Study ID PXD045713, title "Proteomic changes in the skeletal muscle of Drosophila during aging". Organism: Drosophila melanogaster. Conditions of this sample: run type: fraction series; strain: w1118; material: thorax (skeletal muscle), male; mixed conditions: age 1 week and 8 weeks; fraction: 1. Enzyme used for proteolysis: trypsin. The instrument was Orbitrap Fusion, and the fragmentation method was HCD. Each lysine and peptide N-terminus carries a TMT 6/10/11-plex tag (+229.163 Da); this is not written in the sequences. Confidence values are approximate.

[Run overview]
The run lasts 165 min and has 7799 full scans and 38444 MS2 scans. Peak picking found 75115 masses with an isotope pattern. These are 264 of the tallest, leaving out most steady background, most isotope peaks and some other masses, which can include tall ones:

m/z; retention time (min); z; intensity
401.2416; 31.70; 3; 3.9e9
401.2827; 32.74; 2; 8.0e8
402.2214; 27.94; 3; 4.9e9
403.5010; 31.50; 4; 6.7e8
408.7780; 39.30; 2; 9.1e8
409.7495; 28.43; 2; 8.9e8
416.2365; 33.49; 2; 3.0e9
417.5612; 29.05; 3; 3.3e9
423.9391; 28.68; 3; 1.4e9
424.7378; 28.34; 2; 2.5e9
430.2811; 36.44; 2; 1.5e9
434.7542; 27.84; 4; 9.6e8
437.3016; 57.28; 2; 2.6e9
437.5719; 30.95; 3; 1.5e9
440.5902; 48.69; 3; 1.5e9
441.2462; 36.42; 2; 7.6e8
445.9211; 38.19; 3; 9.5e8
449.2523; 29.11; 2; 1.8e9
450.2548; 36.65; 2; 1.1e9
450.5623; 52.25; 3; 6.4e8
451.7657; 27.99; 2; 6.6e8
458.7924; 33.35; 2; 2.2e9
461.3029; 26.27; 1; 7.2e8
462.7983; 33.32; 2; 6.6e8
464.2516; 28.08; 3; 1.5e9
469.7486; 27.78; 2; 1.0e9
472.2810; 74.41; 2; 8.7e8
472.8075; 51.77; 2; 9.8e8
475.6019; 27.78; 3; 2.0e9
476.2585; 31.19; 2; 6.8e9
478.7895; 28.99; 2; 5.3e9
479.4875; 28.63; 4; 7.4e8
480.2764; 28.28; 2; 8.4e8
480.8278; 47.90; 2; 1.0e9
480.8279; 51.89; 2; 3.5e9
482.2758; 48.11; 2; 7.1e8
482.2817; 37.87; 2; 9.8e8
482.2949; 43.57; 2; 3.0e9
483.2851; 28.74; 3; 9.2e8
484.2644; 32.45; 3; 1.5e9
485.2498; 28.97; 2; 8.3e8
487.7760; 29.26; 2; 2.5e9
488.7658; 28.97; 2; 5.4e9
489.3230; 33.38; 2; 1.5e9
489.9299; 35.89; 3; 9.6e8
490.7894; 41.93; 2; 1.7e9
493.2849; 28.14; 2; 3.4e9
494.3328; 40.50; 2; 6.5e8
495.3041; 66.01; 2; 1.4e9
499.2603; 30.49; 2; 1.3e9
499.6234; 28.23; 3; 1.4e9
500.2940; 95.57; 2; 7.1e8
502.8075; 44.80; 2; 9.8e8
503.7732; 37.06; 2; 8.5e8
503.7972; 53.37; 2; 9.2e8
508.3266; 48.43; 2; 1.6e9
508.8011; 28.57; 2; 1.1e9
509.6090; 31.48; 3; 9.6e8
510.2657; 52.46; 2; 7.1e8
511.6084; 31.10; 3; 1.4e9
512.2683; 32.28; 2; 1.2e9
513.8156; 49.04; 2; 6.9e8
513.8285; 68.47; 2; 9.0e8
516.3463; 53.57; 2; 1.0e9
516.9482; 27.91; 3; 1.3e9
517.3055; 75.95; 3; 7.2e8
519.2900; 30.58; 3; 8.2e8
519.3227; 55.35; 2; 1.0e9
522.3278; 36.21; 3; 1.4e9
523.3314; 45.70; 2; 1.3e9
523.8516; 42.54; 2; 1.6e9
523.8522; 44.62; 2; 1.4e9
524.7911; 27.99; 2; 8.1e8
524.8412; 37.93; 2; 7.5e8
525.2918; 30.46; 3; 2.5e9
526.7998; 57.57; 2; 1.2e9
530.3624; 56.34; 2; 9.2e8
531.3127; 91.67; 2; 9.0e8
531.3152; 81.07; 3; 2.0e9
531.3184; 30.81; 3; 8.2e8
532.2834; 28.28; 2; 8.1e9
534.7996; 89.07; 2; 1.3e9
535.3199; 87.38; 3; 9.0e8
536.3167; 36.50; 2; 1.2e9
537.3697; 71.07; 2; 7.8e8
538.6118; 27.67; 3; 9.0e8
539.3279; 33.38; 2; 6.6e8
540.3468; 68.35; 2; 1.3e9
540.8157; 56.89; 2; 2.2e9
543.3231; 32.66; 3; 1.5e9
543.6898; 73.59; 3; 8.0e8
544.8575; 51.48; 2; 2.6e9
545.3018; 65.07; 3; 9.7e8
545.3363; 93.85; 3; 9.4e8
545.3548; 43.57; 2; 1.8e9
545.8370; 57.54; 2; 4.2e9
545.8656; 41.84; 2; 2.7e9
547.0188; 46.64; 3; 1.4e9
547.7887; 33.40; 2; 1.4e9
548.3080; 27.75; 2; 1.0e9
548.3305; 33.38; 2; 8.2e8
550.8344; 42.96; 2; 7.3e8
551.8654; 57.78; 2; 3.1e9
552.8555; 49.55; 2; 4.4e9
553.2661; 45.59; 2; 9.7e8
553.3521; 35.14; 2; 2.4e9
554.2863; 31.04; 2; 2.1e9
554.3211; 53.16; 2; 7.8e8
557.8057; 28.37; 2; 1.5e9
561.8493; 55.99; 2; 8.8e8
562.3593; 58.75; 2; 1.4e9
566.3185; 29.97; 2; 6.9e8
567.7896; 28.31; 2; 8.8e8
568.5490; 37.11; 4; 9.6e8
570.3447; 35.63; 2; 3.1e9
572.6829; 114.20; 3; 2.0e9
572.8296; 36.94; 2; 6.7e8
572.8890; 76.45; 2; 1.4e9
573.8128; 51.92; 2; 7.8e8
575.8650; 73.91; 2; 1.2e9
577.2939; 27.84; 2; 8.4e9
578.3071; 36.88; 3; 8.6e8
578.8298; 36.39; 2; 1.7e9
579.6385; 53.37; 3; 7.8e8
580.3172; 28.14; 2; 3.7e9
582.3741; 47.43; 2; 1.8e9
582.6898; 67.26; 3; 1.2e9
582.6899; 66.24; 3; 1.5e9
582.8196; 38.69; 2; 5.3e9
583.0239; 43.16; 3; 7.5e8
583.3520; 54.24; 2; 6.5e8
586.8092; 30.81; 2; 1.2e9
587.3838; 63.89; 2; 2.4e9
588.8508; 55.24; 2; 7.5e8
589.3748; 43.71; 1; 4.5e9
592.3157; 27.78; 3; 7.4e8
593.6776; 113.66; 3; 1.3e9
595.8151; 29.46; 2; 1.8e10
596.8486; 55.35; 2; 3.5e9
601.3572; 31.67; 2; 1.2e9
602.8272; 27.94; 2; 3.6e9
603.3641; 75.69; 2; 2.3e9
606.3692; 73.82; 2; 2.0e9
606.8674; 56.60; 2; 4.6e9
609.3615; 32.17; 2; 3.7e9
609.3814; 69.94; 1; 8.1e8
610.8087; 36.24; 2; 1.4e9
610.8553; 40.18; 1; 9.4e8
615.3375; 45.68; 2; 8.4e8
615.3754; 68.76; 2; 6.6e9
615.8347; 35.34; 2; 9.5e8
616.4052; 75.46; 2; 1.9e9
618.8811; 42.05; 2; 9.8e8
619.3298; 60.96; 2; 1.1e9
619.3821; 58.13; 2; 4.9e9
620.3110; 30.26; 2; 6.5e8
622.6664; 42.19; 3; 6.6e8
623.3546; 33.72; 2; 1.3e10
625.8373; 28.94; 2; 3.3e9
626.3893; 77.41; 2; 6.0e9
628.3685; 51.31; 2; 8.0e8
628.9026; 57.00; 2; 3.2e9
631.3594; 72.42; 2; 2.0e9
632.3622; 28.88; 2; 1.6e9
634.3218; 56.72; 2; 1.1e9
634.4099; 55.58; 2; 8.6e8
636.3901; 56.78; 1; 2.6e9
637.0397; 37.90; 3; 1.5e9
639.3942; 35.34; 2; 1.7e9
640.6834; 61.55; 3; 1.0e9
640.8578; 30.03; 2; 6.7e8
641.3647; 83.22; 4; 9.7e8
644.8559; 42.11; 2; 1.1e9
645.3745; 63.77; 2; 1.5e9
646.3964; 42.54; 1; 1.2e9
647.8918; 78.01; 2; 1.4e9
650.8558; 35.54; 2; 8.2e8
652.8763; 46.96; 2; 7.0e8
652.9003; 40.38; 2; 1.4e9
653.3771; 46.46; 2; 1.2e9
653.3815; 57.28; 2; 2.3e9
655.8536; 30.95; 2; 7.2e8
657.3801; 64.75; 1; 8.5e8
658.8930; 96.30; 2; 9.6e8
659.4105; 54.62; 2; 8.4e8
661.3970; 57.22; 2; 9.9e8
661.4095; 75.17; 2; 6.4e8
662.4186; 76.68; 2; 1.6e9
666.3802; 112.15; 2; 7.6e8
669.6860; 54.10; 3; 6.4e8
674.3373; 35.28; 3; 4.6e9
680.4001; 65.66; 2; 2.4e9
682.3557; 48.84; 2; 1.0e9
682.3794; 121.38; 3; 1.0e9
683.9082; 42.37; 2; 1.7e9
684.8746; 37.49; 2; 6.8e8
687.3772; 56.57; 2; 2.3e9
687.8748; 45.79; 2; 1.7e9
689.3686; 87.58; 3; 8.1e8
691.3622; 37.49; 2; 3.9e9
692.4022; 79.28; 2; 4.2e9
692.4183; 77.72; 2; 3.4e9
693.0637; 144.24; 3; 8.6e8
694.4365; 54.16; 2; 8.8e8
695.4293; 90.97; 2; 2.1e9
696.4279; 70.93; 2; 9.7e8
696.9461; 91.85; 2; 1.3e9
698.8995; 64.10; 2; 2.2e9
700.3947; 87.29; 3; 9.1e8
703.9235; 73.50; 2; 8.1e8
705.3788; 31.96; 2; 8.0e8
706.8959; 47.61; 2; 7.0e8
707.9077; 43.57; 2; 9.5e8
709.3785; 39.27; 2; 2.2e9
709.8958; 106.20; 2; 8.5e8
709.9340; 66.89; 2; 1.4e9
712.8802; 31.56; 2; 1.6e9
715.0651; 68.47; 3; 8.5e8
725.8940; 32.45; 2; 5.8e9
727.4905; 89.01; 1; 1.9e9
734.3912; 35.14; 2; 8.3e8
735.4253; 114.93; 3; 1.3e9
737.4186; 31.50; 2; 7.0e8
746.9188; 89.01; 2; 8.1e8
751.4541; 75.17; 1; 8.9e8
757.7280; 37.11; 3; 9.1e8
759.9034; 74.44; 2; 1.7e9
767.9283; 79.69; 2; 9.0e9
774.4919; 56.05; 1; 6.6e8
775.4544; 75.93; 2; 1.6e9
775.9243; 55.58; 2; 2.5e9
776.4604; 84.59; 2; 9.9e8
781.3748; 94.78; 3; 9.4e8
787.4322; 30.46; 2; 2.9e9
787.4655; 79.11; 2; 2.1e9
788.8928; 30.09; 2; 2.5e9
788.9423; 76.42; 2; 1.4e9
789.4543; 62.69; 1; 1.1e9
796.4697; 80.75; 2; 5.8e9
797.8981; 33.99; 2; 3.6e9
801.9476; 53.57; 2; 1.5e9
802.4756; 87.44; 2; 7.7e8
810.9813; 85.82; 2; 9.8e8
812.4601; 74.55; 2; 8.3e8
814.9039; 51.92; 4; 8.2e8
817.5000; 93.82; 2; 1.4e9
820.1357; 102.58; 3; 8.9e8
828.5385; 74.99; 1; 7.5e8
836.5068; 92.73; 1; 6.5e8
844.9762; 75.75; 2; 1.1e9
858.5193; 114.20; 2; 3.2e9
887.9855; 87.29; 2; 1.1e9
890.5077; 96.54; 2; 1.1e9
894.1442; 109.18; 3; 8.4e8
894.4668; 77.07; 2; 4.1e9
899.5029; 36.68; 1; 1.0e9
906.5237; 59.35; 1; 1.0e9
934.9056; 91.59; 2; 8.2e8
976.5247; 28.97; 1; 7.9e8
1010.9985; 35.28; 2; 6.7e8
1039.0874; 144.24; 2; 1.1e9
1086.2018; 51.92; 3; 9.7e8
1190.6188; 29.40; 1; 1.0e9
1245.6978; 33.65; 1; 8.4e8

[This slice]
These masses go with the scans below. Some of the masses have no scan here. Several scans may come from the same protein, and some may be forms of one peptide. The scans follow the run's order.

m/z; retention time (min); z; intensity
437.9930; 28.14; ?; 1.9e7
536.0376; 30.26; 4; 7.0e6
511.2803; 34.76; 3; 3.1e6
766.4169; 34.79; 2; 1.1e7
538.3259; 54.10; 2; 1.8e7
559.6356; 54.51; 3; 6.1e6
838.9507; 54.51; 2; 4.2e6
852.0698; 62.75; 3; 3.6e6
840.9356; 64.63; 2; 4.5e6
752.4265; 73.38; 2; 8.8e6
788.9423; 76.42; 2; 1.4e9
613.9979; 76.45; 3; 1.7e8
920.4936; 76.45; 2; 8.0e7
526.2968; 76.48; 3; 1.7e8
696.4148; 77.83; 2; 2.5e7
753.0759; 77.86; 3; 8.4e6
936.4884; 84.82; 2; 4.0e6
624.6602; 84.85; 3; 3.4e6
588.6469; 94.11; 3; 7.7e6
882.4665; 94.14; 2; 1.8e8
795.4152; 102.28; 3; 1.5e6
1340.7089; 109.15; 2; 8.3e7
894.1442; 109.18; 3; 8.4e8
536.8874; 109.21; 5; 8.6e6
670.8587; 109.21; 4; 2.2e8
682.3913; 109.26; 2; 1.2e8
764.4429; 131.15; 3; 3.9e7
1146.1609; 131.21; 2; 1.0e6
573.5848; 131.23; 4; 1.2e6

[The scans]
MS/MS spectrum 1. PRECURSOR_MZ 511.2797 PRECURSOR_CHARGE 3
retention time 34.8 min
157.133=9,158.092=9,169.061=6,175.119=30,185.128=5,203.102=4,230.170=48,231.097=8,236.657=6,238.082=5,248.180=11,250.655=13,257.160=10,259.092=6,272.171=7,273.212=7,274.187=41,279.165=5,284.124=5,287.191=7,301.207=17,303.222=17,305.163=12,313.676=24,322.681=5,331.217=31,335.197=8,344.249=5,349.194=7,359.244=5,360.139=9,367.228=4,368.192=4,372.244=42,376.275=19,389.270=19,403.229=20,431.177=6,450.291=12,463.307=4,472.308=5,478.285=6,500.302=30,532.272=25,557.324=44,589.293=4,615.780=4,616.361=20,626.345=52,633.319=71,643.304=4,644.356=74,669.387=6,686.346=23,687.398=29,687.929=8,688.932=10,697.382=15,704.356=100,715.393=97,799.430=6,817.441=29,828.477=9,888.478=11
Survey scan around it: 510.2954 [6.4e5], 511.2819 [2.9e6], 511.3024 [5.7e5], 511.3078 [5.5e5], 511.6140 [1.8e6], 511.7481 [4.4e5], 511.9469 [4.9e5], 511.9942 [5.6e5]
Interpretation: AAQGSALATEEVR
Match confidence: very high
Source protein: Lamin-C (LamC, Q03427)
Identified fragments: 157.133: internal AL-CO; 158.092: y1-NH3; 175.119: y1; 185.128: internal AL; 203.102: internal TE-CO; 230.170: whole tag; 231.097: internal TE; 257.160: y2-NH3; 259.092: internal EE; 273.212: a1; 274.187: y2; 301.207: b1; 344.249: a2; 360.139: internal TEE; 372.244: b2; 403.229: y3; 431.177: internal ATEE; 472.308: a3; 500.302: b3; 532.272: y4; 557.324: b4; 616.361: a5; 626.345: b5-H2O; 633.319: y5; 644.356: b5; 686.346: y6-H2O; 687.398: a6; 697.382: b6-H2O; 704.356: y6; 715.393: b6; 799.430: y7-H2O; 817.441: y7; 828.477: b7; 888.478: y8

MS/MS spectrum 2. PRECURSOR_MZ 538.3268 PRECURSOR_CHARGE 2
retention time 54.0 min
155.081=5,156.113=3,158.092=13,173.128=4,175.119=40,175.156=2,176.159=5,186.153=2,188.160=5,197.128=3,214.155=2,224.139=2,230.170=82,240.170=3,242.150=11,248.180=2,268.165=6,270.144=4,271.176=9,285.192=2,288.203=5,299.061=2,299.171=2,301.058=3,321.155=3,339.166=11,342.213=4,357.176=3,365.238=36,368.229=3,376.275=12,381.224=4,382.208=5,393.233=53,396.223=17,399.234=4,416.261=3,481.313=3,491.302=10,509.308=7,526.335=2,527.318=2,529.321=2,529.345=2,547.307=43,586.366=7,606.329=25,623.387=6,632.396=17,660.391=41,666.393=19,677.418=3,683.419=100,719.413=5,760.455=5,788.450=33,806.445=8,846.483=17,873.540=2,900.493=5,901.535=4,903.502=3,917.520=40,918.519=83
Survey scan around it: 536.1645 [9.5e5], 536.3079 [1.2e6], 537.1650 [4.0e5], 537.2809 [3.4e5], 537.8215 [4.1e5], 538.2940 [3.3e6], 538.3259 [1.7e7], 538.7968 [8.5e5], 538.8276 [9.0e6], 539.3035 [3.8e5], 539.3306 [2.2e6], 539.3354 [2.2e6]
Interpretation: YPGIQLR
Match confidence: very high
Source protein: Beta-galactosidase (Ect3, Q9VGE7)
Identified fragments: 155.081: internal PG; 158.092: y1-NH3; 175.119: y1; 214.155: internal IQ-CO; 230.170: whole tag; 242.150: internal IQ; 268.165: internal PGI; 271.176: y2-NH3; 288.203: y2; 299.171: internal GIQ; 342.213: y6++; 365.238: a1; 393.233: b1; 396.223: internal PGIQ; 399.234: y3-NH3; 416.261: y3; 509.308: internal PGIQL; 529.321: parent-H2O++; 529.345: y4; 547.307: b3; 586.366: y5; 632.396: a4; 660.391: b4; 666.393: y6-NH3; 683.419: y6; 760.455: a5; 788.450: b5; 873.540: a6; 901.535: b6

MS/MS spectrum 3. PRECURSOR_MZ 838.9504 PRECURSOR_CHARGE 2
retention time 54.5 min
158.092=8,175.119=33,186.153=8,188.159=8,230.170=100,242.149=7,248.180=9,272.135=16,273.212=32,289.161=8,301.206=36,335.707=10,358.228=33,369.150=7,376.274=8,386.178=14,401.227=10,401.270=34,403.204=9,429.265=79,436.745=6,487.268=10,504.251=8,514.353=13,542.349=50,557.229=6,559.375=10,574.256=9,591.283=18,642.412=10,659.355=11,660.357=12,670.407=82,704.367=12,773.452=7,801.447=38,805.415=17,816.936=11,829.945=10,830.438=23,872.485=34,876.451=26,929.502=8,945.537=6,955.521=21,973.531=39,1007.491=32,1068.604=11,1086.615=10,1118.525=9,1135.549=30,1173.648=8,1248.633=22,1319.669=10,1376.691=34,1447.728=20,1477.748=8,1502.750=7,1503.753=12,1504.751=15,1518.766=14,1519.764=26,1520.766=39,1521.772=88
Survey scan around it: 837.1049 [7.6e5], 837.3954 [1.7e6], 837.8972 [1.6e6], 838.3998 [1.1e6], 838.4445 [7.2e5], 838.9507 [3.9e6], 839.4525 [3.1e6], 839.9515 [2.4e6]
Interpretation: AGALQMATISTNNR
Match confidence: very high
Source protein: Alanine--glyoxylate aminotransferase 2-like (CG8745, Q9VU95)
Identified fragments: 158.092: y1-NH3; 175.119: y1; 230.170: whole tag; 242.149: internal LQ; 272.135: y2-NH3; 273.212: a1; 289.161: y2; 301.206: b1; 358.228: b2; 386.178: y3-NH3; 401.270: a3; 403.204: y3; 429.265: b3; 504.251: y4; 514.353: a4; 542.349: b4; 574.256: y5-NH3; 591.283: y5; 642.412: a5; 670.407: b5; 704.367: y6; 773.452: a6; 801.447: b6; 805.415: y7; 829.945: parent-H2O++; 830.438: parent-NH3++; 872.485: b7; 876.451: y8; 945.537: a8; 955.521: b8-H2O; 973.531: b8; 1007.491: y9; 1068.604: b9-H2O; 1086.615: b9; 1118.525: y10-NH3; 1135.549: y10; 1173.648: b10; 1248.633: y11; 1319.669: y12; 1376.691: y13

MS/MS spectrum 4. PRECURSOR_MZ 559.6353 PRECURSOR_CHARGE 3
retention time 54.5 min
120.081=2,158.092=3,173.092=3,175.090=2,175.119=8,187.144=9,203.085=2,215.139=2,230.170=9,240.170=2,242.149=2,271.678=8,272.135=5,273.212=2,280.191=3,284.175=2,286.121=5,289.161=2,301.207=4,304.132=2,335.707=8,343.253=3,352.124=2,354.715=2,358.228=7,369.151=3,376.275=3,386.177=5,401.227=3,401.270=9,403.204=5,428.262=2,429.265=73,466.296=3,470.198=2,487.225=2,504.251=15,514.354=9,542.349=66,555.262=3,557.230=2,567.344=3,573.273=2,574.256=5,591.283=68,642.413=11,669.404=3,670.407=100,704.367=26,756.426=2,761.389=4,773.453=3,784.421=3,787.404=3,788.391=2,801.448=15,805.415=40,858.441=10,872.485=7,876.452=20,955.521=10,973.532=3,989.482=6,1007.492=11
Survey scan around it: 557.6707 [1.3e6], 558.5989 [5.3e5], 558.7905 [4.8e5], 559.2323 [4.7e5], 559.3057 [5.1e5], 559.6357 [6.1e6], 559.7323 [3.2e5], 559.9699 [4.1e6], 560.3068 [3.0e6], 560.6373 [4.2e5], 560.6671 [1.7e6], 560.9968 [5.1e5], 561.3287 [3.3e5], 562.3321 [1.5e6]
The same neutral mass as scan 3, at another charge and at about the same time. Shared peaks include that scan's y2, y3, y4, y5, y6, y7, y8 and y9.
Interpretation: AGALQMATISTNNR
Match confidence: very high
Source protein: Alanine--glyoxylate aminotransferase 2-like (CG8745, Q9VU95)
Identified fragments: 158.092: y1-NH3; 173.092: internal AT; 175.090: internal MA-CO; 175.119: y1; 187.144: internal TI-CO; 203.085: internal MA; 215.139: internal TI; 230.170: whole tag; 242.149: internal LQ; 272.135: y2-NH3; 273.212: a1; 286.121: internal MAT-H2O; 289.161: y2; 301.207: b1; 304.132: internal MAT; 358.228: b2; 386.177: y3-NH3; 401.270: a3; 403.204: y3; 429.265: b3; 487.225: y4-NH3; 504.251: y4; 514.354: a4; 542.349: b4; 573.273: y5-H2O; 574.256: y5-NH3; 591.283: y5; 642.413: a5; 670.407: b5; 704.367: y6; 773.453: a6; 784.421: b6-NH3; 787.404: y7-H2O; 788.391: y7-NH3; 801.448: b6; 805.415: y7; 858.441: y8-H2O; 872.485: b7; 876.452: y8; 955.521: b8-H2O; 973.532: b8; 989.482: y9-H2O; 1007.492: y9

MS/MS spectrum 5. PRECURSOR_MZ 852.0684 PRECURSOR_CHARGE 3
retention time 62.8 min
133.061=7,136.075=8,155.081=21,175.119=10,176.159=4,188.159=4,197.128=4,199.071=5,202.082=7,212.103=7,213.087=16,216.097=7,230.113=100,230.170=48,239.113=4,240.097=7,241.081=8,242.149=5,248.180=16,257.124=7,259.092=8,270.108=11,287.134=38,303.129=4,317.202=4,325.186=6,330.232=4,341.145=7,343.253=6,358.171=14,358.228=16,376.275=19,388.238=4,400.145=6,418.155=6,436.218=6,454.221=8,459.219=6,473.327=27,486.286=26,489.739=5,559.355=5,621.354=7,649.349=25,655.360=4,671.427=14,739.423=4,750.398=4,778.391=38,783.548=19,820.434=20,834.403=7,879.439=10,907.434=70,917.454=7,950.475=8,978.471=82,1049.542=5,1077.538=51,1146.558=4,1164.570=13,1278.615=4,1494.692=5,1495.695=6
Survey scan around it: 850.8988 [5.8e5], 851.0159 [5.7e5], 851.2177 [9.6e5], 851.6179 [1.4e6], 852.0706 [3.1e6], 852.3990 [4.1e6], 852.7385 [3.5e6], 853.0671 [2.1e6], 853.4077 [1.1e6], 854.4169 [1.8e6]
Interpretation: QQYEEAVSNTDMTQQLTAGPN
Match confidence: very high
Source protein: IP11961p (Dmel\CG13794, Q9VLY4)
Identified fragments: 133.061: y1; 136.075: Imm-Y; 155.081: internal GP; 202.082: internal SN; 212.103: y2-H2O; 213.087: y2-NH3; 216.097: internal NT; 230.113: y2; 230.170: whole tag; 241.081: internal EE-H2O; 242.149: internal QL; 257.124: internal QQ; 259.092: internal EE; 270.108: y3-NH3; 287.134: y3; 303.129: internal SNT; 330.232: a1; 341.145: y4-NH3; 358.171: y4; 358.228: b1; 418.155: internal SNTD; 459.219: y5; 486.286: b2; 621.354: a3; 649.349: b3; 750.398: a4; 778.391: b4; 879.439: a5; 907.434: b5; 950.475: a6; 978.471: b6; 1049.542: a7; 1077.538: b7; 1146.558: b8-H2O; 1164.570: b8; 1278.615: b9; 1494.692: b11; 1495.695: b11 isotope

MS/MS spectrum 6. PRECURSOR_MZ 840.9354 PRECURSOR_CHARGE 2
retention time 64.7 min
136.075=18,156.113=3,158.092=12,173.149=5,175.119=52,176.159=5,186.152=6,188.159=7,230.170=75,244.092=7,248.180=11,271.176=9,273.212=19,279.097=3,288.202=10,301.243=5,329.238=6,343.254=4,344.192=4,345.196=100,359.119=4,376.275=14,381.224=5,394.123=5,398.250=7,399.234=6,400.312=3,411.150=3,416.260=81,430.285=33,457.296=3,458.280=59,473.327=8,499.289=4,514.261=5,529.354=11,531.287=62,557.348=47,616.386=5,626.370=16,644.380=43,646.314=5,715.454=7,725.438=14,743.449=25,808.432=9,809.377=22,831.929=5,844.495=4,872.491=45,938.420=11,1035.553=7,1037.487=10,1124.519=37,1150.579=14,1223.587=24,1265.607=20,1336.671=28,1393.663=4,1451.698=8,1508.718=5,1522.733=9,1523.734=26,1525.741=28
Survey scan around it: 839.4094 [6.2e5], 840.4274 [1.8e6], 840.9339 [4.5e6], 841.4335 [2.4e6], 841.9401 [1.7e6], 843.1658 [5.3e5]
Interpretation: DIVSVEYDDQLR
Match confidence: very high
Source protein: Uridylate-specific endoribonuclease EndoU (EndoU, Q9VF14)
Identified fragments: 136.075: Imm-Y; 158.092: y1-NH3; 175.119: y1; 230.170: whole tag; 244.092: internal DQ; 271.176: y2-NH3; 279.097: internal YD; 288.202: y2; 345.196: b1; 359.119: internal DDQ; 394.123: internal YDD; 398.250: y3-H2O; 399.234: y3-NH3; 416.260: y3; 430.285: a2; 458.280: b2; 514.261: y4-NH3; 529.354: a3; 531.287: y4; 557.348: b3; 616.386: a4; 626.370: b4-H2O; 644.380: b4; 646.314: y5; 715.454: a5; 725.438: b5-H2O; 743.449: b5; 809.377: y6; 831.929: parent-H2O++; 844.495: a6; 872.491: b6; 938.420: y7; 1035.553: b7; 1037.487: y8; 1124.519: y9; 1150.579: b8; 1223.587: y10; 1265.607: b9; 1336.671: y11; 1393.663: b10

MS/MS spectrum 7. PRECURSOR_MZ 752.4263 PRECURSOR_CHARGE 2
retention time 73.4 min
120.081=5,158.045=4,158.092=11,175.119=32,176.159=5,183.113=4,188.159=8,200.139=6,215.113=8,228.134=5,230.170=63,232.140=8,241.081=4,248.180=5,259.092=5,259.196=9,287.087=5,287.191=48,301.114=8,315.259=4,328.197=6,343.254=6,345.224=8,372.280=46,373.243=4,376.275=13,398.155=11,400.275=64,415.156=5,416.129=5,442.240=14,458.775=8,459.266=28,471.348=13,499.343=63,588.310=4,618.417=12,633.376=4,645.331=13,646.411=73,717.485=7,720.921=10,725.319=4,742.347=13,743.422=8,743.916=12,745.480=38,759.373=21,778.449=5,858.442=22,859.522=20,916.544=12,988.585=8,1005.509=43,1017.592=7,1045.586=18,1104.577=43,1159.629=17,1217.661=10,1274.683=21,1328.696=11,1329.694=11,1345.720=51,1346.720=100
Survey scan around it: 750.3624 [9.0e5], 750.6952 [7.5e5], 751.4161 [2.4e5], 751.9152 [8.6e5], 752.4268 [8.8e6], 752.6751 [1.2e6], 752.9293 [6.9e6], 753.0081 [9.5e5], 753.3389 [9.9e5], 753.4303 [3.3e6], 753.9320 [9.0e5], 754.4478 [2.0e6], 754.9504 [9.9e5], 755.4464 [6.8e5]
Interpretation: GIVFVNGENLGR
Match confidence: very high
Source protein: Beta-galactosidase (Ect3, Q9VGE7)
Identified fragments: 120.081: Imm-F; 158.092: y1-NH3; 175.119: y1; 200.139: internal NL-CO; 215.113: y2-NH3; 228.134: internal NL; 230.170: whole tag; 232.140: y2; 259.196: a1; 287.191: b1; 301.114: internal NGE; 328.197: y3-NH3; 345.224: y3; 372.280: a2; 400.275: b2; 415.156: internal NGEN; 442.240: y4-NH3; 459.266: y4; 471.348: a3; 499.343: b3; 588.310: y5; 618.417: a4; 645.331: y6; 646.411: b4; 717.485: a5; 742.347: y7-NH3; 743.422: parent-H2O++; 743.916: parent-NH3++; 745.480: b5; 759.373: y7; 858.442: y8; 859.522: b6; 916.544: b7; 1005.509: y9; 1017.592: a8; 1045.586: b8; 1104.577: y10; 1159.629: b9; 1217.661: y11

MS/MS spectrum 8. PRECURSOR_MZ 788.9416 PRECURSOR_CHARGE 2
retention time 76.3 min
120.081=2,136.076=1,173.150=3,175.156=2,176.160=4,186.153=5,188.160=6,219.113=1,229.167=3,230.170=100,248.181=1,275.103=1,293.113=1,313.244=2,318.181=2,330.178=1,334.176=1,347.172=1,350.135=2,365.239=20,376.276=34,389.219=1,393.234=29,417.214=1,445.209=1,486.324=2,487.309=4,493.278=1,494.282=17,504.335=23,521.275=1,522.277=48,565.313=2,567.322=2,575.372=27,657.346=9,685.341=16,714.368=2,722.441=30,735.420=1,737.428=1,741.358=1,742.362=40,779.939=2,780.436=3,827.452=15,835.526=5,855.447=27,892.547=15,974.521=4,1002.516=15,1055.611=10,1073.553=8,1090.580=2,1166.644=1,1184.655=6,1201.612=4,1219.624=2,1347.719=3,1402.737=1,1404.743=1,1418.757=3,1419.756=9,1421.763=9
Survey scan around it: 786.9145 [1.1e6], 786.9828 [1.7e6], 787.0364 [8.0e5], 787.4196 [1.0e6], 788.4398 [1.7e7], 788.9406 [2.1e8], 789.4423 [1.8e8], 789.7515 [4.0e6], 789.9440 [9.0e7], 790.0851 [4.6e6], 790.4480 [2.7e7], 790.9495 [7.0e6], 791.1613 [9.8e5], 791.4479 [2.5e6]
Interpretation: YEYGIFAQK
Match confidence: very high
Source protein: Glycogen phosphorylase (Glyp, Q9XTL9)
Identified fragments: 120.081: Imm-F; 136.076: Imm-Y; 219.113: internal FA; 230.170: whole tag; 275.103: internal EY-H2O; 293.113: internal EY; 318.181: internal GIF; 334.176: internal YGI; 347.172: internal FAQ; 350.135: internal EYG; 365.239: a1; 376.276: y1; 389.219: internal GIFA; 393.234: b1; 486.324: y2-H2O; 487.309: y2-NH3; 494.282: a2; 504.335: y2; 522.277: b2; 575.372: y3; 657.346: a3; 685.341: b3; 714.368: a4; 722.441: y4; 742.362: b4; 779.939: parent-H2O++; 780.436: parent-NH3++; 827.452: a5; 835.526: y5; 855.447: b5; 892.547: y6; 974.521: a6; 1002.516: b6; 1055.611: y7; 1073.553: b7; 1166.644: y8-H2O; 1184.655: y8; 1201.612: b8

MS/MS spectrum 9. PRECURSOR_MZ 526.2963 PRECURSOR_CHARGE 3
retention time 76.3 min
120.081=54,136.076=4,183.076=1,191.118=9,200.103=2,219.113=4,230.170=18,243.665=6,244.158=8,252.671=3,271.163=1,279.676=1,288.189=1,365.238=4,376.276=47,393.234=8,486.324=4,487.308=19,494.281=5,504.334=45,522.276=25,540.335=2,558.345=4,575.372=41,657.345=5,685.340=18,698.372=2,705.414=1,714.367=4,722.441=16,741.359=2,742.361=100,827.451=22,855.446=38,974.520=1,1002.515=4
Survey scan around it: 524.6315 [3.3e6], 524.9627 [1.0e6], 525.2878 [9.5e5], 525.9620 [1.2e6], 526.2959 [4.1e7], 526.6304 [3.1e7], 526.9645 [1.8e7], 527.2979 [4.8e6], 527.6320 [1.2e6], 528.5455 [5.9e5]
The same neutral mass as scan 8, in a different charge state and at about the same time. Shared peaks include that scan's b3, b4, b5, b6, y1, y2, y3 and y4.
Interpretation: YEYGIFAQK
Match confidence: very high
Source protein: Glycogen phosphorylase (Glyp, Q9XTL9)
Identified fragments: 120.081: Imm-F; 136.076: Imm-Y; 191.118: internal FA-CO; 200.103: internal AQ; 219.113: internal FA; 230.170: whole tag; 244.158: y2-NH3++; 252.671: y2++; 279.676: y3-NH3++; 288.189: y3++; 365.238: a1; 376.276: y1; 393.234: b1; 486.324: y2-H2O; 487.308: y2-NH3; 494.281: a2; 504.334: y2; 522.276: b2; 558.345: y3-NH3; 575.372: y3; 657.345: a3; 685.340: b3; 705.414: y4-NH3; 714.367: a4; 722.441: y4; 742.361: b4; 827.451: a5; 855.446: b5; 974.520: a6; 1002.515: b6

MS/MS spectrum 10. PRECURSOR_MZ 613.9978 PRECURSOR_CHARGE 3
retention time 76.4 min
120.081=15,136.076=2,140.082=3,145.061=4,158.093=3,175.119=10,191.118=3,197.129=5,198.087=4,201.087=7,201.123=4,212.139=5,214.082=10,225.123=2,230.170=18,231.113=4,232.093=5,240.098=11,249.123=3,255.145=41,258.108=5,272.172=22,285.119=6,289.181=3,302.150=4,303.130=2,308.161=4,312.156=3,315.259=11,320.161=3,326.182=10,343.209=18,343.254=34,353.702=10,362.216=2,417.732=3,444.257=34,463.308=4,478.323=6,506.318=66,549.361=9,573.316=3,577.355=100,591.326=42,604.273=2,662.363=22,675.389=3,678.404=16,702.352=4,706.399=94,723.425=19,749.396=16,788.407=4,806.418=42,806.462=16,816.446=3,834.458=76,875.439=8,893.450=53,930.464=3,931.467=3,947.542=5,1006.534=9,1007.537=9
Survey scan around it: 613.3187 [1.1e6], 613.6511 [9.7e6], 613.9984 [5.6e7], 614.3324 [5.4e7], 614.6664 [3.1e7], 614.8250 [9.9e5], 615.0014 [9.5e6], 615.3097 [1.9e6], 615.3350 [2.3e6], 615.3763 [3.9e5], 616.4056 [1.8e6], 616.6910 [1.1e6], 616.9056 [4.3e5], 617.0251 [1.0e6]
Interpretation: LYAEQLSGSAFTAPR
Match confidence: very high
Source protein: Homogentisate 1,2-dioxygenase (Hgd, Q9VKJ0)
Identified fragments: 120.081: Imm-F; 136.076: Imm-Y; 145.061: internal SG; 158.093: y1-NH3; 175.119: y1; 201.087: internal AE; 201.123: internal LS; 214.082: internal SGS-H2O; 230.170: whole tag; 231.113: internal FT-H2O; 232.093: internal SGS; 240.098: internal EQ-H2O; 249.123: internal FT; 255.145: y2-NH3; 258.108: internal EQ; 272.172: y2; 302.150: internal AFT-H2O; 303.130: internal SGSA; 315.259: a1; 320.161: internal AFT; 326.182: y3-NH3; 343.209: y3; 343.254: b1; 444.257: y4; 478.323: a2; 506.318: b2; 549.361: a3; 573.316: y5-H2O; 577.355: b3; 591.326: y5; 662.363: y6; 678.404: a4; 706.399: b4; 749.396: y7; 788.407: y8-H2O; 806.418: y8; 806.462: a5; 816.446: b5-H2O; 834.458: b5; 875.439: y9-H2O; 893.450: y9; 947.542: b6; 1006.534: y10; 1007.537: y10 isotope

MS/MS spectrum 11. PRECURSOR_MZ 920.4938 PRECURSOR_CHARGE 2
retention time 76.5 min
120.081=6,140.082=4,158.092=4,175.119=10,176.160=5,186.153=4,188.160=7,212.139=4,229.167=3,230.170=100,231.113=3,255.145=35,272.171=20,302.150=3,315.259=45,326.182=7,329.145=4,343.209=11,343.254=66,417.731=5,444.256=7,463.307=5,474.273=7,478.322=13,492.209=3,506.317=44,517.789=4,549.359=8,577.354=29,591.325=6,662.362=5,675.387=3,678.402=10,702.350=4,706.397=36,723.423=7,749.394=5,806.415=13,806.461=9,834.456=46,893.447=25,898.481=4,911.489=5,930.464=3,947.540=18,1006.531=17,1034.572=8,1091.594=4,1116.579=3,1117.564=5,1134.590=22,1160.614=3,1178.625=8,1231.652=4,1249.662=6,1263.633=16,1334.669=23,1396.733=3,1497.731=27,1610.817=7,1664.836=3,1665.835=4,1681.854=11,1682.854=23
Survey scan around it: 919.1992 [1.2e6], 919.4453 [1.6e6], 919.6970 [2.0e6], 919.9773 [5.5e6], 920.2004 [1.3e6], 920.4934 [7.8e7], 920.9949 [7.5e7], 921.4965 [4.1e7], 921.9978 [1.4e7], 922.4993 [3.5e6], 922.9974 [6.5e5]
The same neutral mass as scan 10, at another charge and at about the same time. Recurring here: that scan's y3, y4, y5, y6, y7, y8, y9 and y10.
Interpretation: LYAEQLSGSAFTAPR
Match confidence: very high
Source protein: Homogentisate 1,2-dioxygenase (Hgd, Q9VKJ0)
Identified fragments: 120.081: Imm-F; 158.092: y1-NH3; 175.119: y1; 230.170: whole tag; 255.145: y2-NH3; 272.171: y2; 315.259: a1; 326.182: y3-NH3; 329.145: internal AEQ; 343.209: y3; 343.254: b1; 444.256: y4; 478.322: a2; 492.209: internal YAEQ; 506.317: b2; 549.359: a3; 577.354: b3; 591.325: y5; 662.362: y6; 678.402: a4; 706.397: b4; 749.394: y7; 806.415: y8; 806.461: a5; 834.456: b5; 893.447: y9; 911.489: parent-H2O++; 947.540: b6; 1006.531: y10; 1034.572: b7; 1091.594: b8; 1116.579: y11-H2O; 1117.564: y11-NH3; 1134.590: y11; 1160.614: b9-H2O; 1178.625: b9; 1231.652: b10-H2O; 1249.662: b10; 1263.633: y12; 1334.669: y13; 1396.733: b11; 1497.731: y14

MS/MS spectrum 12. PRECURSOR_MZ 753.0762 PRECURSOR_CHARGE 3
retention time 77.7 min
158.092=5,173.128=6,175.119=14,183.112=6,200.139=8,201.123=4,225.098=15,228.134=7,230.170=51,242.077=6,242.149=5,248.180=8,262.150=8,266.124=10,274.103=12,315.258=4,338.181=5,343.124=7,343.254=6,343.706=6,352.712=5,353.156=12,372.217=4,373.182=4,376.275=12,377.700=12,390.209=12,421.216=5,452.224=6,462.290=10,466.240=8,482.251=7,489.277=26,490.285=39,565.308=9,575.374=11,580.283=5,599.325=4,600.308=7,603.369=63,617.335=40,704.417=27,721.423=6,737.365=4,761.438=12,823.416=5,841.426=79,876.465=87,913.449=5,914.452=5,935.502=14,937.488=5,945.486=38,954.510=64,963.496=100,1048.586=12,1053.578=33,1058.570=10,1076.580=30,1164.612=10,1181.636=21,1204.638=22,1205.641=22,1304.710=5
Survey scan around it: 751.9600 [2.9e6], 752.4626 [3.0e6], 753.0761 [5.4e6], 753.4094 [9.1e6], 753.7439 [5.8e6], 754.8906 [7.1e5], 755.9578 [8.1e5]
Interpretation: PYITGDSIQVLSHQVQSR
Match confidence: very high
Source protein: LD43023p (Dmel\CG8321, Q7K0Q0)
Identified fragments: 158.092: y1-NH3; 173.128: internal SI-CO; 175.119: y1; 183.112: internal SI-H2O; 200.139: internal QV-CO; 201.123: internal SI; 225.098: internal SH; 228.134: internal QV; 230.170: whole tag; 242.149: internal IQ; 262.150: y2; 266.124: internal HQ; 274.103: internal TGD; 338.181: internal LSH; 353.156: internal SHQ; 373.182: y3-NH3; 377.700: y6++; 390.209: y3; 421.216: y7++; 452.224: internal SHQV; 462.290: a2; 466.240: internal LSHQ; 489.277: y4; 490.285: b2; 575.374: a3; 599.325: y5-H2O; 600.308: y5-NH3; 603.369: b3; 617.335: y5; 704.417: b4; 737.365: y6-NH3; 761.438: b5; 823.416: y7-H2O; 841.426: y7; 876.465: b6; 935.502: a7; 937.488: y8-NH3; 945.486: b7-H2O; 954.510: y8; 963.496: b7; 1048.586: a8; 1053.578: y9; 1058.570: b8-H2O; 1076.580: b8; 1164.612: y10-NH3; 1181.636: y10; 1204.638: b9; 1205.641: b9 isotope

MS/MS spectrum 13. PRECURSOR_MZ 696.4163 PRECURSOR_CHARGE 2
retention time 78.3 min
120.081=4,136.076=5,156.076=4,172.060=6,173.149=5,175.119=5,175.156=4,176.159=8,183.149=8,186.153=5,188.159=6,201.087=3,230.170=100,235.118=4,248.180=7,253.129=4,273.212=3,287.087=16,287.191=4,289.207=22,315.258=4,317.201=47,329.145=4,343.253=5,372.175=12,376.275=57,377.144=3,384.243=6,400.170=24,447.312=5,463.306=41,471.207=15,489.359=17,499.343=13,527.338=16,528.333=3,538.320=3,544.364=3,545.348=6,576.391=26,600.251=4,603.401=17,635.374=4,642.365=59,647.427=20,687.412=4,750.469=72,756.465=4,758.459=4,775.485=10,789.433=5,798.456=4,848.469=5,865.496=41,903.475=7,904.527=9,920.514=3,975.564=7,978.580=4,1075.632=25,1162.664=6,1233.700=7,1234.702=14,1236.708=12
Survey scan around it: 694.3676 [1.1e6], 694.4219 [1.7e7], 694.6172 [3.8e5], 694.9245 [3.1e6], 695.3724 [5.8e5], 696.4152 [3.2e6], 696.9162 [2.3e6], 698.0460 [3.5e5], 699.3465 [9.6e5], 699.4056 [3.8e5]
Interpretation: SPIDFNLK
Match confidence: very high
Source protein: Glycogen phosphorylase (Glyp, Q9XTL9)
Identified fragments: 120.081: Imm-F; 230.170: whole tag; 289.207: a1; 317.201: b1; 376.275: y1; 377.144: internal DFN; 489.359: y2; 499.343: a3; 527.338: b3; 538.320: y7++; 603.401: y3; 642.365: b4; 687.412: parent-H2O++; 750.469: y4; 789.433: b5; 848.469: y5-NH3; 865.496: y5; 903.475: b6; 978.580: y6; 1075.632: y7

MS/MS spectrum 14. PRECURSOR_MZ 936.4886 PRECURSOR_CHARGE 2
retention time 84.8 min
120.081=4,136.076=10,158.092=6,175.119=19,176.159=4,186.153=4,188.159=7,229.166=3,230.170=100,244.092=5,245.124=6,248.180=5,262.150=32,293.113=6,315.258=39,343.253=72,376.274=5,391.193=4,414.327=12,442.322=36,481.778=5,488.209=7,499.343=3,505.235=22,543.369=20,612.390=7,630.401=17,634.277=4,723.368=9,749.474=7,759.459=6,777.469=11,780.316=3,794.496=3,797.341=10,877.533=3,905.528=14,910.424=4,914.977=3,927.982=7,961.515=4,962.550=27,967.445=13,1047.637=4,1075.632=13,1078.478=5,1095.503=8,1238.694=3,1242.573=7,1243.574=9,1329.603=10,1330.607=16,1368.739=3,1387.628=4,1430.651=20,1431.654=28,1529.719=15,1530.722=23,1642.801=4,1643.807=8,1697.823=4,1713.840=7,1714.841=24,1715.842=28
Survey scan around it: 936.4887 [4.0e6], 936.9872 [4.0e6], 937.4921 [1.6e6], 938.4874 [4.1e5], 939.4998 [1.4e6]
Interpretation: LVTSFQGIYENESR
Match confidence: very high
Source protein: Chloride channel protein 2 (ClC-a, Q9VGH7)
Identified fragments: 120.081: Imm-F; 136.076: Imm-Y; 158.092: y1-NH3; 175.119: y1; 230.170: whole tag; 244.092: internal EN; 245.124: y2-NH3; 262.150: y2; 293.113: internal YE; 315.258: a1; 343.253: b1; 391.193: y3; 414.327: a2; 442.322: b2; 488.209: y4-NH3; 505.235: y4; 543.369: b3; 612.390: b4-H2O; 630.401: b4; 634.277: y5; 749.474: a5; 759.459: b5-H2O; 777.469: b5; 780.316: y6-NH3; 797.341: y6; 877.533: a6; 905.528: b6; 910.424: y7; 927.982: parent-NH3++; 962.550: b7; 967.445: y8; 1047.637: a8; 1075.632: b8; 1078.478: y9-NH3; 1095.503: y9; 1238.694: b9; 1242.573: y10; 1243.574: y10 isotope; 1329.603: y11; 1330.607: y11 isotope; 1430.651: y12; 1431.654: y12 isotope; 1529.719: y13; 1530.722: y13 isotope

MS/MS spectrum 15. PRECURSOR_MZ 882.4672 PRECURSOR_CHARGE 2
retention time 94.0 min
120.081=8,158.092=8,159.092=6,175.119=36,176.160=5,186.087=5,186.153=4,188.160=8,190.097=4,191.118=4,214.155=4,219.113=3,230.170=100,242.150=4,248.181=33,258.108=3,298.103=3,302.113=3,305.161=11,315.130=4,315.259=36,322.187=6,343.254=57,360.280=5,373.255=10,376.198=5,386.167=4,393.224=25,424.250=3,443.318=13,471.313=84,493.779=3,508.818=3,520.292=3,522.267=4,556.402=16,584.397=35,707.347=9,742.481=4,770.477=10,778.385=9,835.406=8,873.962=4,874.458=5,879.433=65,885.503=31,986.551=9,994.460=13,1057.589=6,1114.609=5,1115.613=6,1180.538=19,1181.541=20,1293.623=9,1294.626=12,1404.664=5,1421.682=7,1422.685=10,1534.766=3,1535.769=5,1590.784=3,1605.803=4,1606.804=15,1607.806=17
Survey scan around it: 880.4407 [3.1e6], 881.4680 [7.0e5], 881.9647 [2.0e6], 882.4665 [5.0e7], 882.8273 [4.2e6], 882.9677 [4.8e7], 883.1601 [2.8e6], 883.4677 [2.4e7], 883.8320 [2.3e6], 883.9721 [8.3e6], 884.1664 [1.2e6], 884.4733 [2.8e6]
Interpretation: LQIWDTAGQEAFR
Match confidence: very high
Source protein: Ras-related protein Rab-2 (Rab2, O18333)
Identified fragments: 120.081: Imm-F; 158.092: y1-NH3; 159.092: Imm-W; 175.119: y1; 186.087: internal GQ; 191.118: internal AF-CO; 214.155: internal QI-CO; 219.113: internal AF; 230.170: whole tag; 242.150: internal QI; 258.108: internal QE; 302.113: internal WD; 305.161: y2-NH3; 315.130: internal GQE; 315.259: a1; 322.187: y2; 343.254: b1; 376.198: y3-NH3; 386.167: internal AGQE; 393.224: y3; 443.318: a2; 471.313: b2; 522.267: y4; 556.402: a3; 584.397: b3; 707.347: y6; 742.481: a4; 770.477: b4; 778.385: y7; 873.962: parent-NH3++; 874.458: parent-NH3++ isotope; 879.433: y8; 885.503: b5; 986.551: b6; 994.460: y9; 1057.589: b7; 1114.609: b8; 1115.613: b8 isotope; 1180.538: y10; 1181.541: y10 isotope; 1293.623: y11; 1294.626: y11 isotope; 1404.664: y12-NH3; 1421.682: y12; 1422.685: y12 isotope

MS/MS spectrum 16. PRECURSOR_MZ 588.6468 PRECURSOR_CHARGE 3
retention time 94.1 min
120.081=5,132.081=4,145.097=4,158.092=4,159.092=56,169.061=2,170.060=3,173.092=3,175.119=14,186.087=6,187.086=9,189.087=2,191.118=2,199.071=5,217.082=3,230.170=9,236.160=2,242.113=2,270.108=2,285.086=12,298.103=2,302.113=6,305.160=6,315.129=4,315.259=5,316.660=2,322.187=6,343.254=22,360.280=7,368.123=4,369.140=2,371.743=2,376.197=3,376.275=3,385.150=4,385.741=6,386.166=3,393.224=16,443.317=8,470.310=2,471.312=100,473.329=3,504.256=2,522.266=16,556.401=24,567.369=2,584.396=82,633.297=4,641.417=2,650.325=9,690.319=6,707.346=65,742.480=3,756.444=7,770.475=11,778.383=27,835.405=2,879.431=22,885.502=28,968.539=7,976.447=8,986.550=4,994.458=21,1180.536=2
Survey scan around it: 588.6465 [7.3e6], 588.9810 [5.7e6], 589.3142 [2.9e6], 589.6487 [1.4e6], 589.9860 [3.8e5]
Same neutral mass as scan 15, at another charge and at about the same time. Shared peaks include that scan's y2, y3, y4, y6, y7, y8, y9 and y10.
Interpretation: LQIWDTAGQEAFR
Match confidence: very high
Source protein: Ras-related protein Rab-2 (Rab2, O18333)
Identified fragments: 120.081: Imm-F; 145.097: internal TA-CO; 158.092: y1-NH3; 159.092: Imm-W; 173.092: internal TA; 175.119: y1; 186.087: internal GQ; 189.087: internal DT-CO; 199.071: internal DT-H2O; 217.082: internal DT; 230.170: whole tag; 302.113: internal WD; 305.160: y2-NH3; 315.129: internal GQE; 315.259: a1; 316.660: y5-H2O++; 322.187: y2; 343.254: b1; 376.197: y3-NH3; 386.166: internal AGQE; 393.224: y3; 443.317: a2; 471.312: b2; 504.256: y4-H2O; 522.266: y4; 556.401: a3; 567.369: b3-NH3; 584.396: b3; 633.297: y5-NH3; 650.325: y5; 690.319: y6-NH3; 707.346: y6; 742.480: a4; 770.475: b4; 778.383: y7; 879.431: y8; 885.502: b5; 968.539: b6-H2O; 976.447: y9-H2O; 986.550: b6; 994.458: y9; 1180.536: y10

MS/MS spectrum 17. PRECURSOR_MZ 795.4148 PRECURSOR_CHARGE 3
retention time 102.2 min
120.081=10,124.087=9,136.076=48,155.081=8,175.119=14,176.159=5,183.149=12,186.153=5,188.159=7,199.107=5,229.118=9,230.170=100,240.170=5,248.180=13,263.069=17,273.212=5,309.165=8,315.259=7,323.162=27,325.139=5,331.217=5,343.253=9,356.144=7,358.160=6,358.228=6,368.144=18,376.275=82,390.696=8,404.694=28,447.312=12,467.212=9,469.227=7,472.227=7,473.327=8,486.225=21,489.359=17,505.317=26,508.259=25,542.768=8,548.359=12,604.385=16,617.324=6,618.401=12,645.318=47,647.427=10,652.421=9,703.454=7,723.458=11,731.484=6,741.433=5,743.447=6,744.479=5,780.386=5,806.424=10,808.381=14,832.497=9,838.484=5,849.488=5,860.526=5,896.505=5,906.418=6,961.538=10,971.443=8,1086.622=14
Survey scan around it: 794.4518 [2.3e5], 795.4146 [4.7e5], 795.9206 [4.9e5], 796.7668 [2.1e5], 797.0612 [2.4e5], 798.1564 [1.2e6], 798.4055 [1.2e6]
Interpretation: YDHYYLLADYDAYIK
Match confidence: high
Source protein: Glycogen phosphorylase (Glyp, Q9XTL9)
Identified fragments: 136.076: Imm-Y; 230.170: whole tag; 323.162: b3++; 376.275: y1; 404.694: b4++; 486.225: b5++; 489.359: y2; 508.259: b2; 542.768: b6++; 617.324: a3; 645.318: b3; 652.421: y3; 723.458: y4; 780.386: a4; 808.381: b4; 838.484: y5; 971.443: b5

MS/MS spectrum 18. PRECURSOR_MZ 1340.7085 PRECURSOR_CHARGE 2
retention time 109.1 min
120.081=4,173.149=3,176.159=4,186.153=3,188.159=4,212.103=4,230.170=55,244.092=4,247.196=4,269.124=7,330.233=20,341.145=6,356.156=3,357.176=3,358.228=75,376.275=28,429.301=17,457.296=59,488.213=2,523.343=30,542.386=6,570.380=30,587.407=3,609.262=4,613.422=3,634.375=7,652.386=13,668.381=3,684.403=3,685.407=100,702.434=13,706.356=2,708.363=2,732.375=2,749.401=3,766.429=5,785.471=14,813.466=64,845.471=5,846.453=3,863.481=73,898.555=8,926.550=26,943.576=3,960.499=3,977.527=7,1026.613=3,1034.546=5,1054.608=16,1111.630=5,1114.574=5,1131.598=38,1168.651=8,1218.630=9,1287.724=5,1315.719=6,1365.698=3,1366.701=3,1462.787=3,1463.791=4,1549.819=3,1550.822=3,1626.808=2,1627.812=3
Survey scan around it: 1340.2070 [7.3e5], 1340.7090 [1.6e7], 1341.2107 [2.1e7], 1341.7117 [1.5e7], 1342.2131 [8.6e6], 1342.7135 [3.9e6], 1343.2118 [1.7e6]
Interpretation: QVIDQIQGGFFSPGNPNEFK
Match confidence: very high
Source protein: Glycogen phosphorylase (Glyp, Q9XTL9)
Identified fragments: 120.081: Imm-F; 212.103: internal NP; 230.170: whole tag; 244.092: internal DQ; 269.124: internal PGN; 330.233: a1; 341.145: internal PNE; 356.156: internal SPGN; 357.176: internal IDQ; 358.228: b1; 376.275: y1; 429.301: a2; 457.296: b2; 488.213: internal PNEF; 523.343: y2; 542.386: a3; 570.380: b3; 609.262: internal PGNPNE; 634.375: y3-H2O; 652.386: y3; 668.381: b4-NH3; 685.407: b4; 749.401: y4-NH3; 766.429: y4; 785.471: a5; 813.466: b5; 845.471: y5-H2O; 846.453: y5-NH3; 863.481: y5; 898.555: a6; 926.550: b6; 960.499: y6-NH3; 977.527: y6; 1026.613: a7; 1034.546: y7; 1054.608: b7; 1111.630: b8; 1114.574: y8-NH3; 1131.598: y8; 1168.651: b9; 1218.630: y9; 1287.724: a10; 1315.719: b10; 1365.698: y10; 1366.701: y10 isotope; 1462.787: b11; 1463.791: b11 isotope; 1549.819: b12; 1550.822: b12 isotope; 1626.808: y13; 1627.812: y13 isotope

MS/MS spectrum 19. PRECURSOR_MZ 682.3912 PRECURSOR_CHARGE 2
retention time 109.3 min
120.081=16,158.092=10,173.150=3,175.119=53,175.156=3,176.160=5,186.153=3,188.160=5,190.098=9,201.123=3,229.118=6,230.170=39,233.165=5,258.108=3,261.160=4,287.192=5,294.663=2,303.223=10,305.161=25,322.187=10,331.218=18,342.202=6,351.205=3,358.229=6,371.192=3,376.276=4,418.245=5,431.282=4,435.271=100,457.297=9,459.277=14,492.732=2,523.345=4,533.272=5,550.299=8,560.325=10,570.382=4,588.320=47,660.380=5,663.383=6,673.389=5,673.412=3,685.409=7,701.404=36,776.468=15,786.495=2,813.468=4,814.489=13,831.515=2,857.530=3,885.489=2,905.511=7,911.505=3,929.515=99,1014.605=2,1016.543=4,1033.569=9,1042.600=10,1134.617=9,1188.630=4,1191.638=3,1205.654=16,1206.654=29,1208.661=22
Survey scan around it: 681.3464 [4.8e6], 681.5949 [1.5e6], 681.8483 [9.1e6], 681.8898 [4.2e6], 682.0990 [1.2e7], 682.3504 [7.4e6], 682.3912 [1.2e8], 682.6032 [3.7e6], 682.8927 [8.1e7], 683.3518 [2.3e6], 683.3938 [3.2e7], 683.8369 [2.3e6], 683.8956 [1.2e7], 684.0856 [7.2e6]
Interpretation: TQELLDIFR
Match confidence: very high
Source protein: Protein Turandot C (TotC, Q8IN43)
Identified fragments: 120.081: Imm-F; 158.092: y1-NH3; 175.119: y1; 201.123: internal LD-CO; 229.118: internal LD; 230.170: whole tag; 233.165: internal IF-CO; 258.108: internal QE; 261.160: internal IF; 303.223: a1; 305.161: y2-NH3; 322.187: y2; 331.218: b1; 342.202: internal LLD; 371.192: internal QEL; 418.245: y3-NH3; 431.282: a2; 435.271: y3; 459.277: b2; 533.272: y4-NH3; 550.299: y4; 560.325: a3; 588.320: b3; 663.383: y5; 673.389: parent-H2O++; 673.412: a4; 701.404: b4; 776.468: y6; 786.495: a5; 814.489: b5; 905.511: y7; 911.505: b6-H2O; 929.515: b6; 1014.605: a7; 1016.543: y8-NH3; 1033.569: y8; 1042.600: b7

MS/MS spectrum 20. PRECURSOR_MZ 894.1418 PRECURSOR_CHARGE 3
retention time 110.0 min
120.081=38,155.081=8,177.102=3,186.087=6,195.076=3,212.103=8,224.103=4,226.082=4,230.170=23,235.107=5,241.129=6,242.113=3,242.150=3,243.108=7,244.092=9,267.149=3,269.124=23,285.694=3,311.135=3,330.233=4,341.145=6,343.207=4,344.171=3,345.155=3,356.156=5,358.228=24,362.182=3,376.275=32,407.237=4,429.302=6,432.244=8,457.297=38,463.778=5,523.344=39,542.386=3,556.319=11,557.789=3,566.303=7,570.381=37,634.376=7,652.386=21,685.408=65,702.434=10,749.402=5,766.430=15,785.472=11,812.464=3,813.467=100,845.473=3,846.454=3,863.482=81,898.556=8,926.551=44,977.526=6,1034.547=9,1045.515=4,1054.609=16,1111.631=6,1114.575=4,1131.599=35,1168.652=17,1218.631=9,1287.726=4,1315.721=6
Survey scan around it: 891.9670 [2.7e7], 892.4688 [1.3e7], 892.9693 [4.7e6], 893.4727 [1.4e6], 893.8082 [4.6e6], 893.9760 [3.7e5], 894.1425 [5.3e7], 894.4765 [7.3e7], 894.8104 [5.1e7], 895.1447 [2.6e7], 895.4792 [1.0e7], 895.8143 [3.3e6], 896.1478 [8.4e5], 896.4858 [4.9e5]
The same neutral mass as scan 18, in a different charge state. The peaks in common include that scan's y2, y3, y4, y5, y6, y7, y8 and y9.
Interpretation: QVIDQIQGGFFSPGNPNEFK
Match confidence: very high
Source protein: Glycogen phosphorylase (Glyp, Q9XTL9)
Identified fragments: 120.081: Imm-F; 155.081: internal PG; 186.087: internal QG; 212.103: internal NP; 224.103: internal SPG-H2O; 230.170: whole tag; 235.107: internal FS; 242.113: internal SPG; 242.150: internal QI; 243.108: internal QGG; 244.092: internal DQ; 269.124: internal PGN; 330.233: a1; 341.145: internal PNE; 356.156: internal SPGN; 358.228: b1; 376.275: y1; 429.302: a2; 432.244: y5++; 457.297: b2; 523.344: y2; 542.386: a3; 557.789: y8-NH3++; 566.303: y8++; 570.381: b3; 634.376: y3-H2O; 652.386: y3; 685.408: b4; 749.402: y4-NH3; 766.430: y4; 785.472: a5; 813.467: b5; 845.473: y5-H2O; 846.454: y5-NH3; 863.482: y5; 898.556: a6; 926.551: b6; 977.526: y6; 1034.547: y7; 1054.609: b7; 1111.631: b8; 1114.575: y8-NH3; 1131.599: y8; 1168.652: b9; 1218.631: y9; 1287.726: a10; 1315.721: b10

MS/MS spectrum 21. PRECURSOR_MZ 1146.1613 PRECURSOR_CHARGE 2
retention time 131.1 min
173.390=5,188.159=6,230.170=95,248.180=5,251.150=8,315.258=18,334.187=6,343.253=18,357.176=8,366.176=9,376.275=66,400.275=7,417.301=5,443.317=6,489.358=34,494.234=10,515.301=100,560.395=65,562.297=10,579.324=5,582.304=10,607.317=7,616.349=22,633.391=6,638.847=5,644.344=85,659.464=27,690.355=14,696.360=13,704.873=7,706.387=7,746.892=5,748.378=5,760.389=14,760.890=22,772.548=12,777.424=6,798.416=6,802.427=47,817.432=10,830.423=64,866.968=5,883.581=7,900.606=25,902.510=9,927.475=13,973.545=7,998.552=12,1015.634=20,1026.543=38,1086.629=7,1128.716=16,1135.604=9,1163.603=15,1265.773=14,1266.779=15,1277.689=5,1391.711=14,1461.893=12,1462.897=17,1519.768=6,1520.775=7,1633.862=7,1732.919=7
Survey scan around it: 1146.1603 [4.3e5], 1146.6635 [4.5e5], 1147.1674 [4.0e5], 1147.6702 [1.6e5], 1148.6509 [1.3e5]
Interpretation: IGDEWPVHLDQLVALK
Match confidence: very high
Source protein: Glycogen phosphorylase (Glyp, Q9XTL9)
Identified fragments: 230.170: whole tag; 251.150: internal HL; 315.258: a1; 334.187: internal PVH; 343.253: b1; 357.176: internal LDQ; 366.176: internal HLD; 376.275: y1; 400.275: b2; 489.358: y2; 494.234: internal HLDQ; 515.301: b3; 560.395: y3; 562.297: internal PVHLD; 582.304: b8++; 616.349: a4; 633.391: y9++; 638.847: b9++; 644.344: b4; 659.464: y4; 690.355: internal PVHLDQ; 696.360: b10++; 760.389: b11++; 760.890: b11++ isotope; 772.548: y5; 802.427: a5; 830.423: b5; 883.581: y6-NH3; 900.606: y6; 927.475: b6; 998.552: a7; 1015.634: y7; 1026.543: b7; 1128.716: y8; 1135.604: a8; 1163.603: b8; 1265.773: y9; 1266.779: y9 isotope; 1391.711: b10; 1461.893: y11; 1462.897: y11 isotope; 1519.768: b11; 1520.775: b11 isotope

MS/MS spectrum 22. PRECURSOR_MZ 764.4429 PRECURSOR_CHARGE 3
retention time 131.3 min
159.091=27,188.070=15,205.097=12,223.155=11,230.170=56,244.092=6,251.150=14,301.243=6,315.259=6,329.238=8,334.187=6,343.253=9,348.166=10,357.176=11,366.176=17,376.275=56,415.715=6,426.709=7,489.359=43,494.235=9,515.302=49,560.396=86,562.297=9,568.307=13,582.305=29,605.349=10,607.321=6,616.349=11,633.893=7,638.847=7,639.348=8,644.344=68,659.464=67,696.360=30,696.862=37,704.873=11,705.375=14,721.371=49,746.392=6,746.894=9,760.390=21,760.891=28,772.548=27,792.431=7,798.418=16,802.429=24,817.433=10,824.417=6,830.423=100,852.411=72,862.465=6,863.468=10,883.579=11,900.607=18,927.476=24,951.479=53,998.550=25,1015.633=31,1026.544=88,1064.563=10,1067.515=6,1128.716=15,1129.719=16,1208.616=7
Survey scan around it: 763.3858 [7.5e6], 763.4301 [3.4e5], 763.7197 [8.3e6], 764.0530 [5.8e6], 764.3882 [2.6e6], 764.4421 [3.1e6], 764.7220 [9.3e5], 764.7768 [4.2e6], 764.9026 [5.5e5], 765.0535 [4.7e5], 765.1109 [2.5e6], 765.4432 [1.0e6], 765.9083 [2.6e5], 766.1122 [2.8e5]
Same neutral mass as scan 21, in a different charge state and at about the same time. The peaks in common include scan 21's y1, y2, y3, y4, y5, y6, y7 and y8.
Interpretation: IGDEWPVHLDQLVALK
Match confidence: very high
Source protein: Glycogen phosphorylase (Glyp, Q9XTL9)
Identified fragments: 159.091: Imm-W; 223.155: internal HL-CO; 230.170: whole tag; 244.092: internal DQ; 251.150: internal HL; 315.259: a1; 334.187: internal PVH; 343.253: b1; 357.176: internal LDQ; 366.176: internal HLD; 376.275: y1; 489.359: y2; 494.235: internal HLDQ; 515.302: b3; 560.396: y3; 562.297: internal PVHLD; 582.305: b8++; 616.349: a4; 638.847: b9++; 639.348: b9++ isotope; 644.344: b4; 659.464: y4; 696.360: b10++; 696.862: b10++ isotope; 760.390: b11++; 760.891: b11++ isotope; 772.548: y5; 802.429: a5; 830.423: b5; 883.579: y6-NH3; 900.607: y6; 927.476: b6; 998.550: a7; 1015.633: y7; 1026.544: b7; 1128.716: y8; 1129.719: y8 isotope

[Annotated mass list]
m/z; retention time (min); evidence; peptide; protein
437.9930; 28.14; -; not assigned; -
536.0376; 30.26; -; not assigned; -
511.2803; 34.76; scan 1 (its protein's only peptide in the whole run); AAQGSALATEEVR; LamC (rests on one peptide)
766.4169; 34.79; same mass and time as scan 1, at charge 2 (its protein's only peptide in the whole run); AAQGSALATEEVR; LamC (rests on one peptide)
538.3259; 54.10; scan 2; YPGIQLR; Ect3
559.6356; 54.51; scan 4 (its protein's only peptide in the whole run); AGALQMATISTNNR; CG8745 (rests on one peptide)
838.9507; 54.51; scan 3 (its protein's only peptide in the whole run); AGALQMATISTNNR; CG8745 (rests on one peptide)
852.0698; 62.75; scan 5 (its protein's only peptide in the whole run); QQYEEAVSNTDMTQQLTAGPN; IP11961p (Q9VLY4) (rests on one peptide)
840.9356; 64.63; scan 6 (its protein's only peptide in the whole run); DIVSVEYDDQLR; EndoU (rests on one peptide)
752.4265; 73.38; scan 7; GIVFVNGENLGR; Ect3
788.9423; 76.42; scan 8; YEYGIFAQK; Glyp
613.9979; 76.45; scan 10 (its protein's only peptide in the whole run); LYAEQLSGSAFTAPR; Hgd (rests on one peptide)
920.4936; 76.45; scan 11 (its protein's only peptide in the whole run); LYAEQLSGSAFTAPR; Hgd (rests on one peptide)
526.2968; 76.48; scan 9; YEYGIFAQK; Glyp
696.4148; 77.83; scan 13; SPIDFNLK; Glyp
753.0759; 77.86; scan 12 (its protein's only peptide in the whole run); PYITGDSIQVLSHQVQSR; LD43023p (Q7K0Q0) (rests on one peptide)
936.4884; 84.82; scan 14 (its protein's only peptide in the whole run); LVTSFQGIYENESR; ClC-a (rests on one peptide)
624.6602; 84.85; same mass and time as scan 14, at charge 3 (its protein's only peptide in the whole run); LVTSFQGIYENESR; ClC-a (rests on one peptide)
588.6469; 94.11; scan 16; LQIWDTAGQEAFR; Rab2
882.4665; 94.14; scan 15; LQIWDTAGQEAFR; Rab2
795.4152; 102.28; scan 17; YDHYYLLADYDAYIK; Glyp
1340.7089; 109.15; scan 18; QVIDQIQGGFFSPGNPNEFK; Glyp
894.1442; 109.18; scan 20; QVIDQIQGGFFSPGNPNEFK; Glyp
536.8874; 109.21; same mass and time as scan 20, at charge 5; QVIDQIQGGFFSPGNPNEFK; Glyp
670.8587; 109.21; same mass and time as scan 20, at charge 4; QVIDQIQGGFFSPGNPNEFK; Glyp
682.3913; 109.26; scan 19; TQELLDIFR; TotC
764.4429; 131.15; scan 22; IGDEWPVHLDQLVALK; Glyp
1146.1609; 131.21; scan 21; IGDEWPVHLDQLVALK; Glyp
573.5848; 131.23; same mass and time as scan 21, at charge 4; IGDEWPVHLDQLVALK; Glyp

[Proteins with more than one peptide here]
- Scans 2 and 7: 2 peptides of Beta-galactosidase (Ect3, Q9VGE7). These scans cover residues 135-141 and 574-585 of its 637 residues.
- Scans 8, 9, 13, 17, 18, 20, 21 and 22: 5 peptides of Glycogen phosphorylase (Glyp, Q9XTL9). These scans cover residues 162-170, 249-256, 508-523, 741-760 and 769-783 of its 844 residues.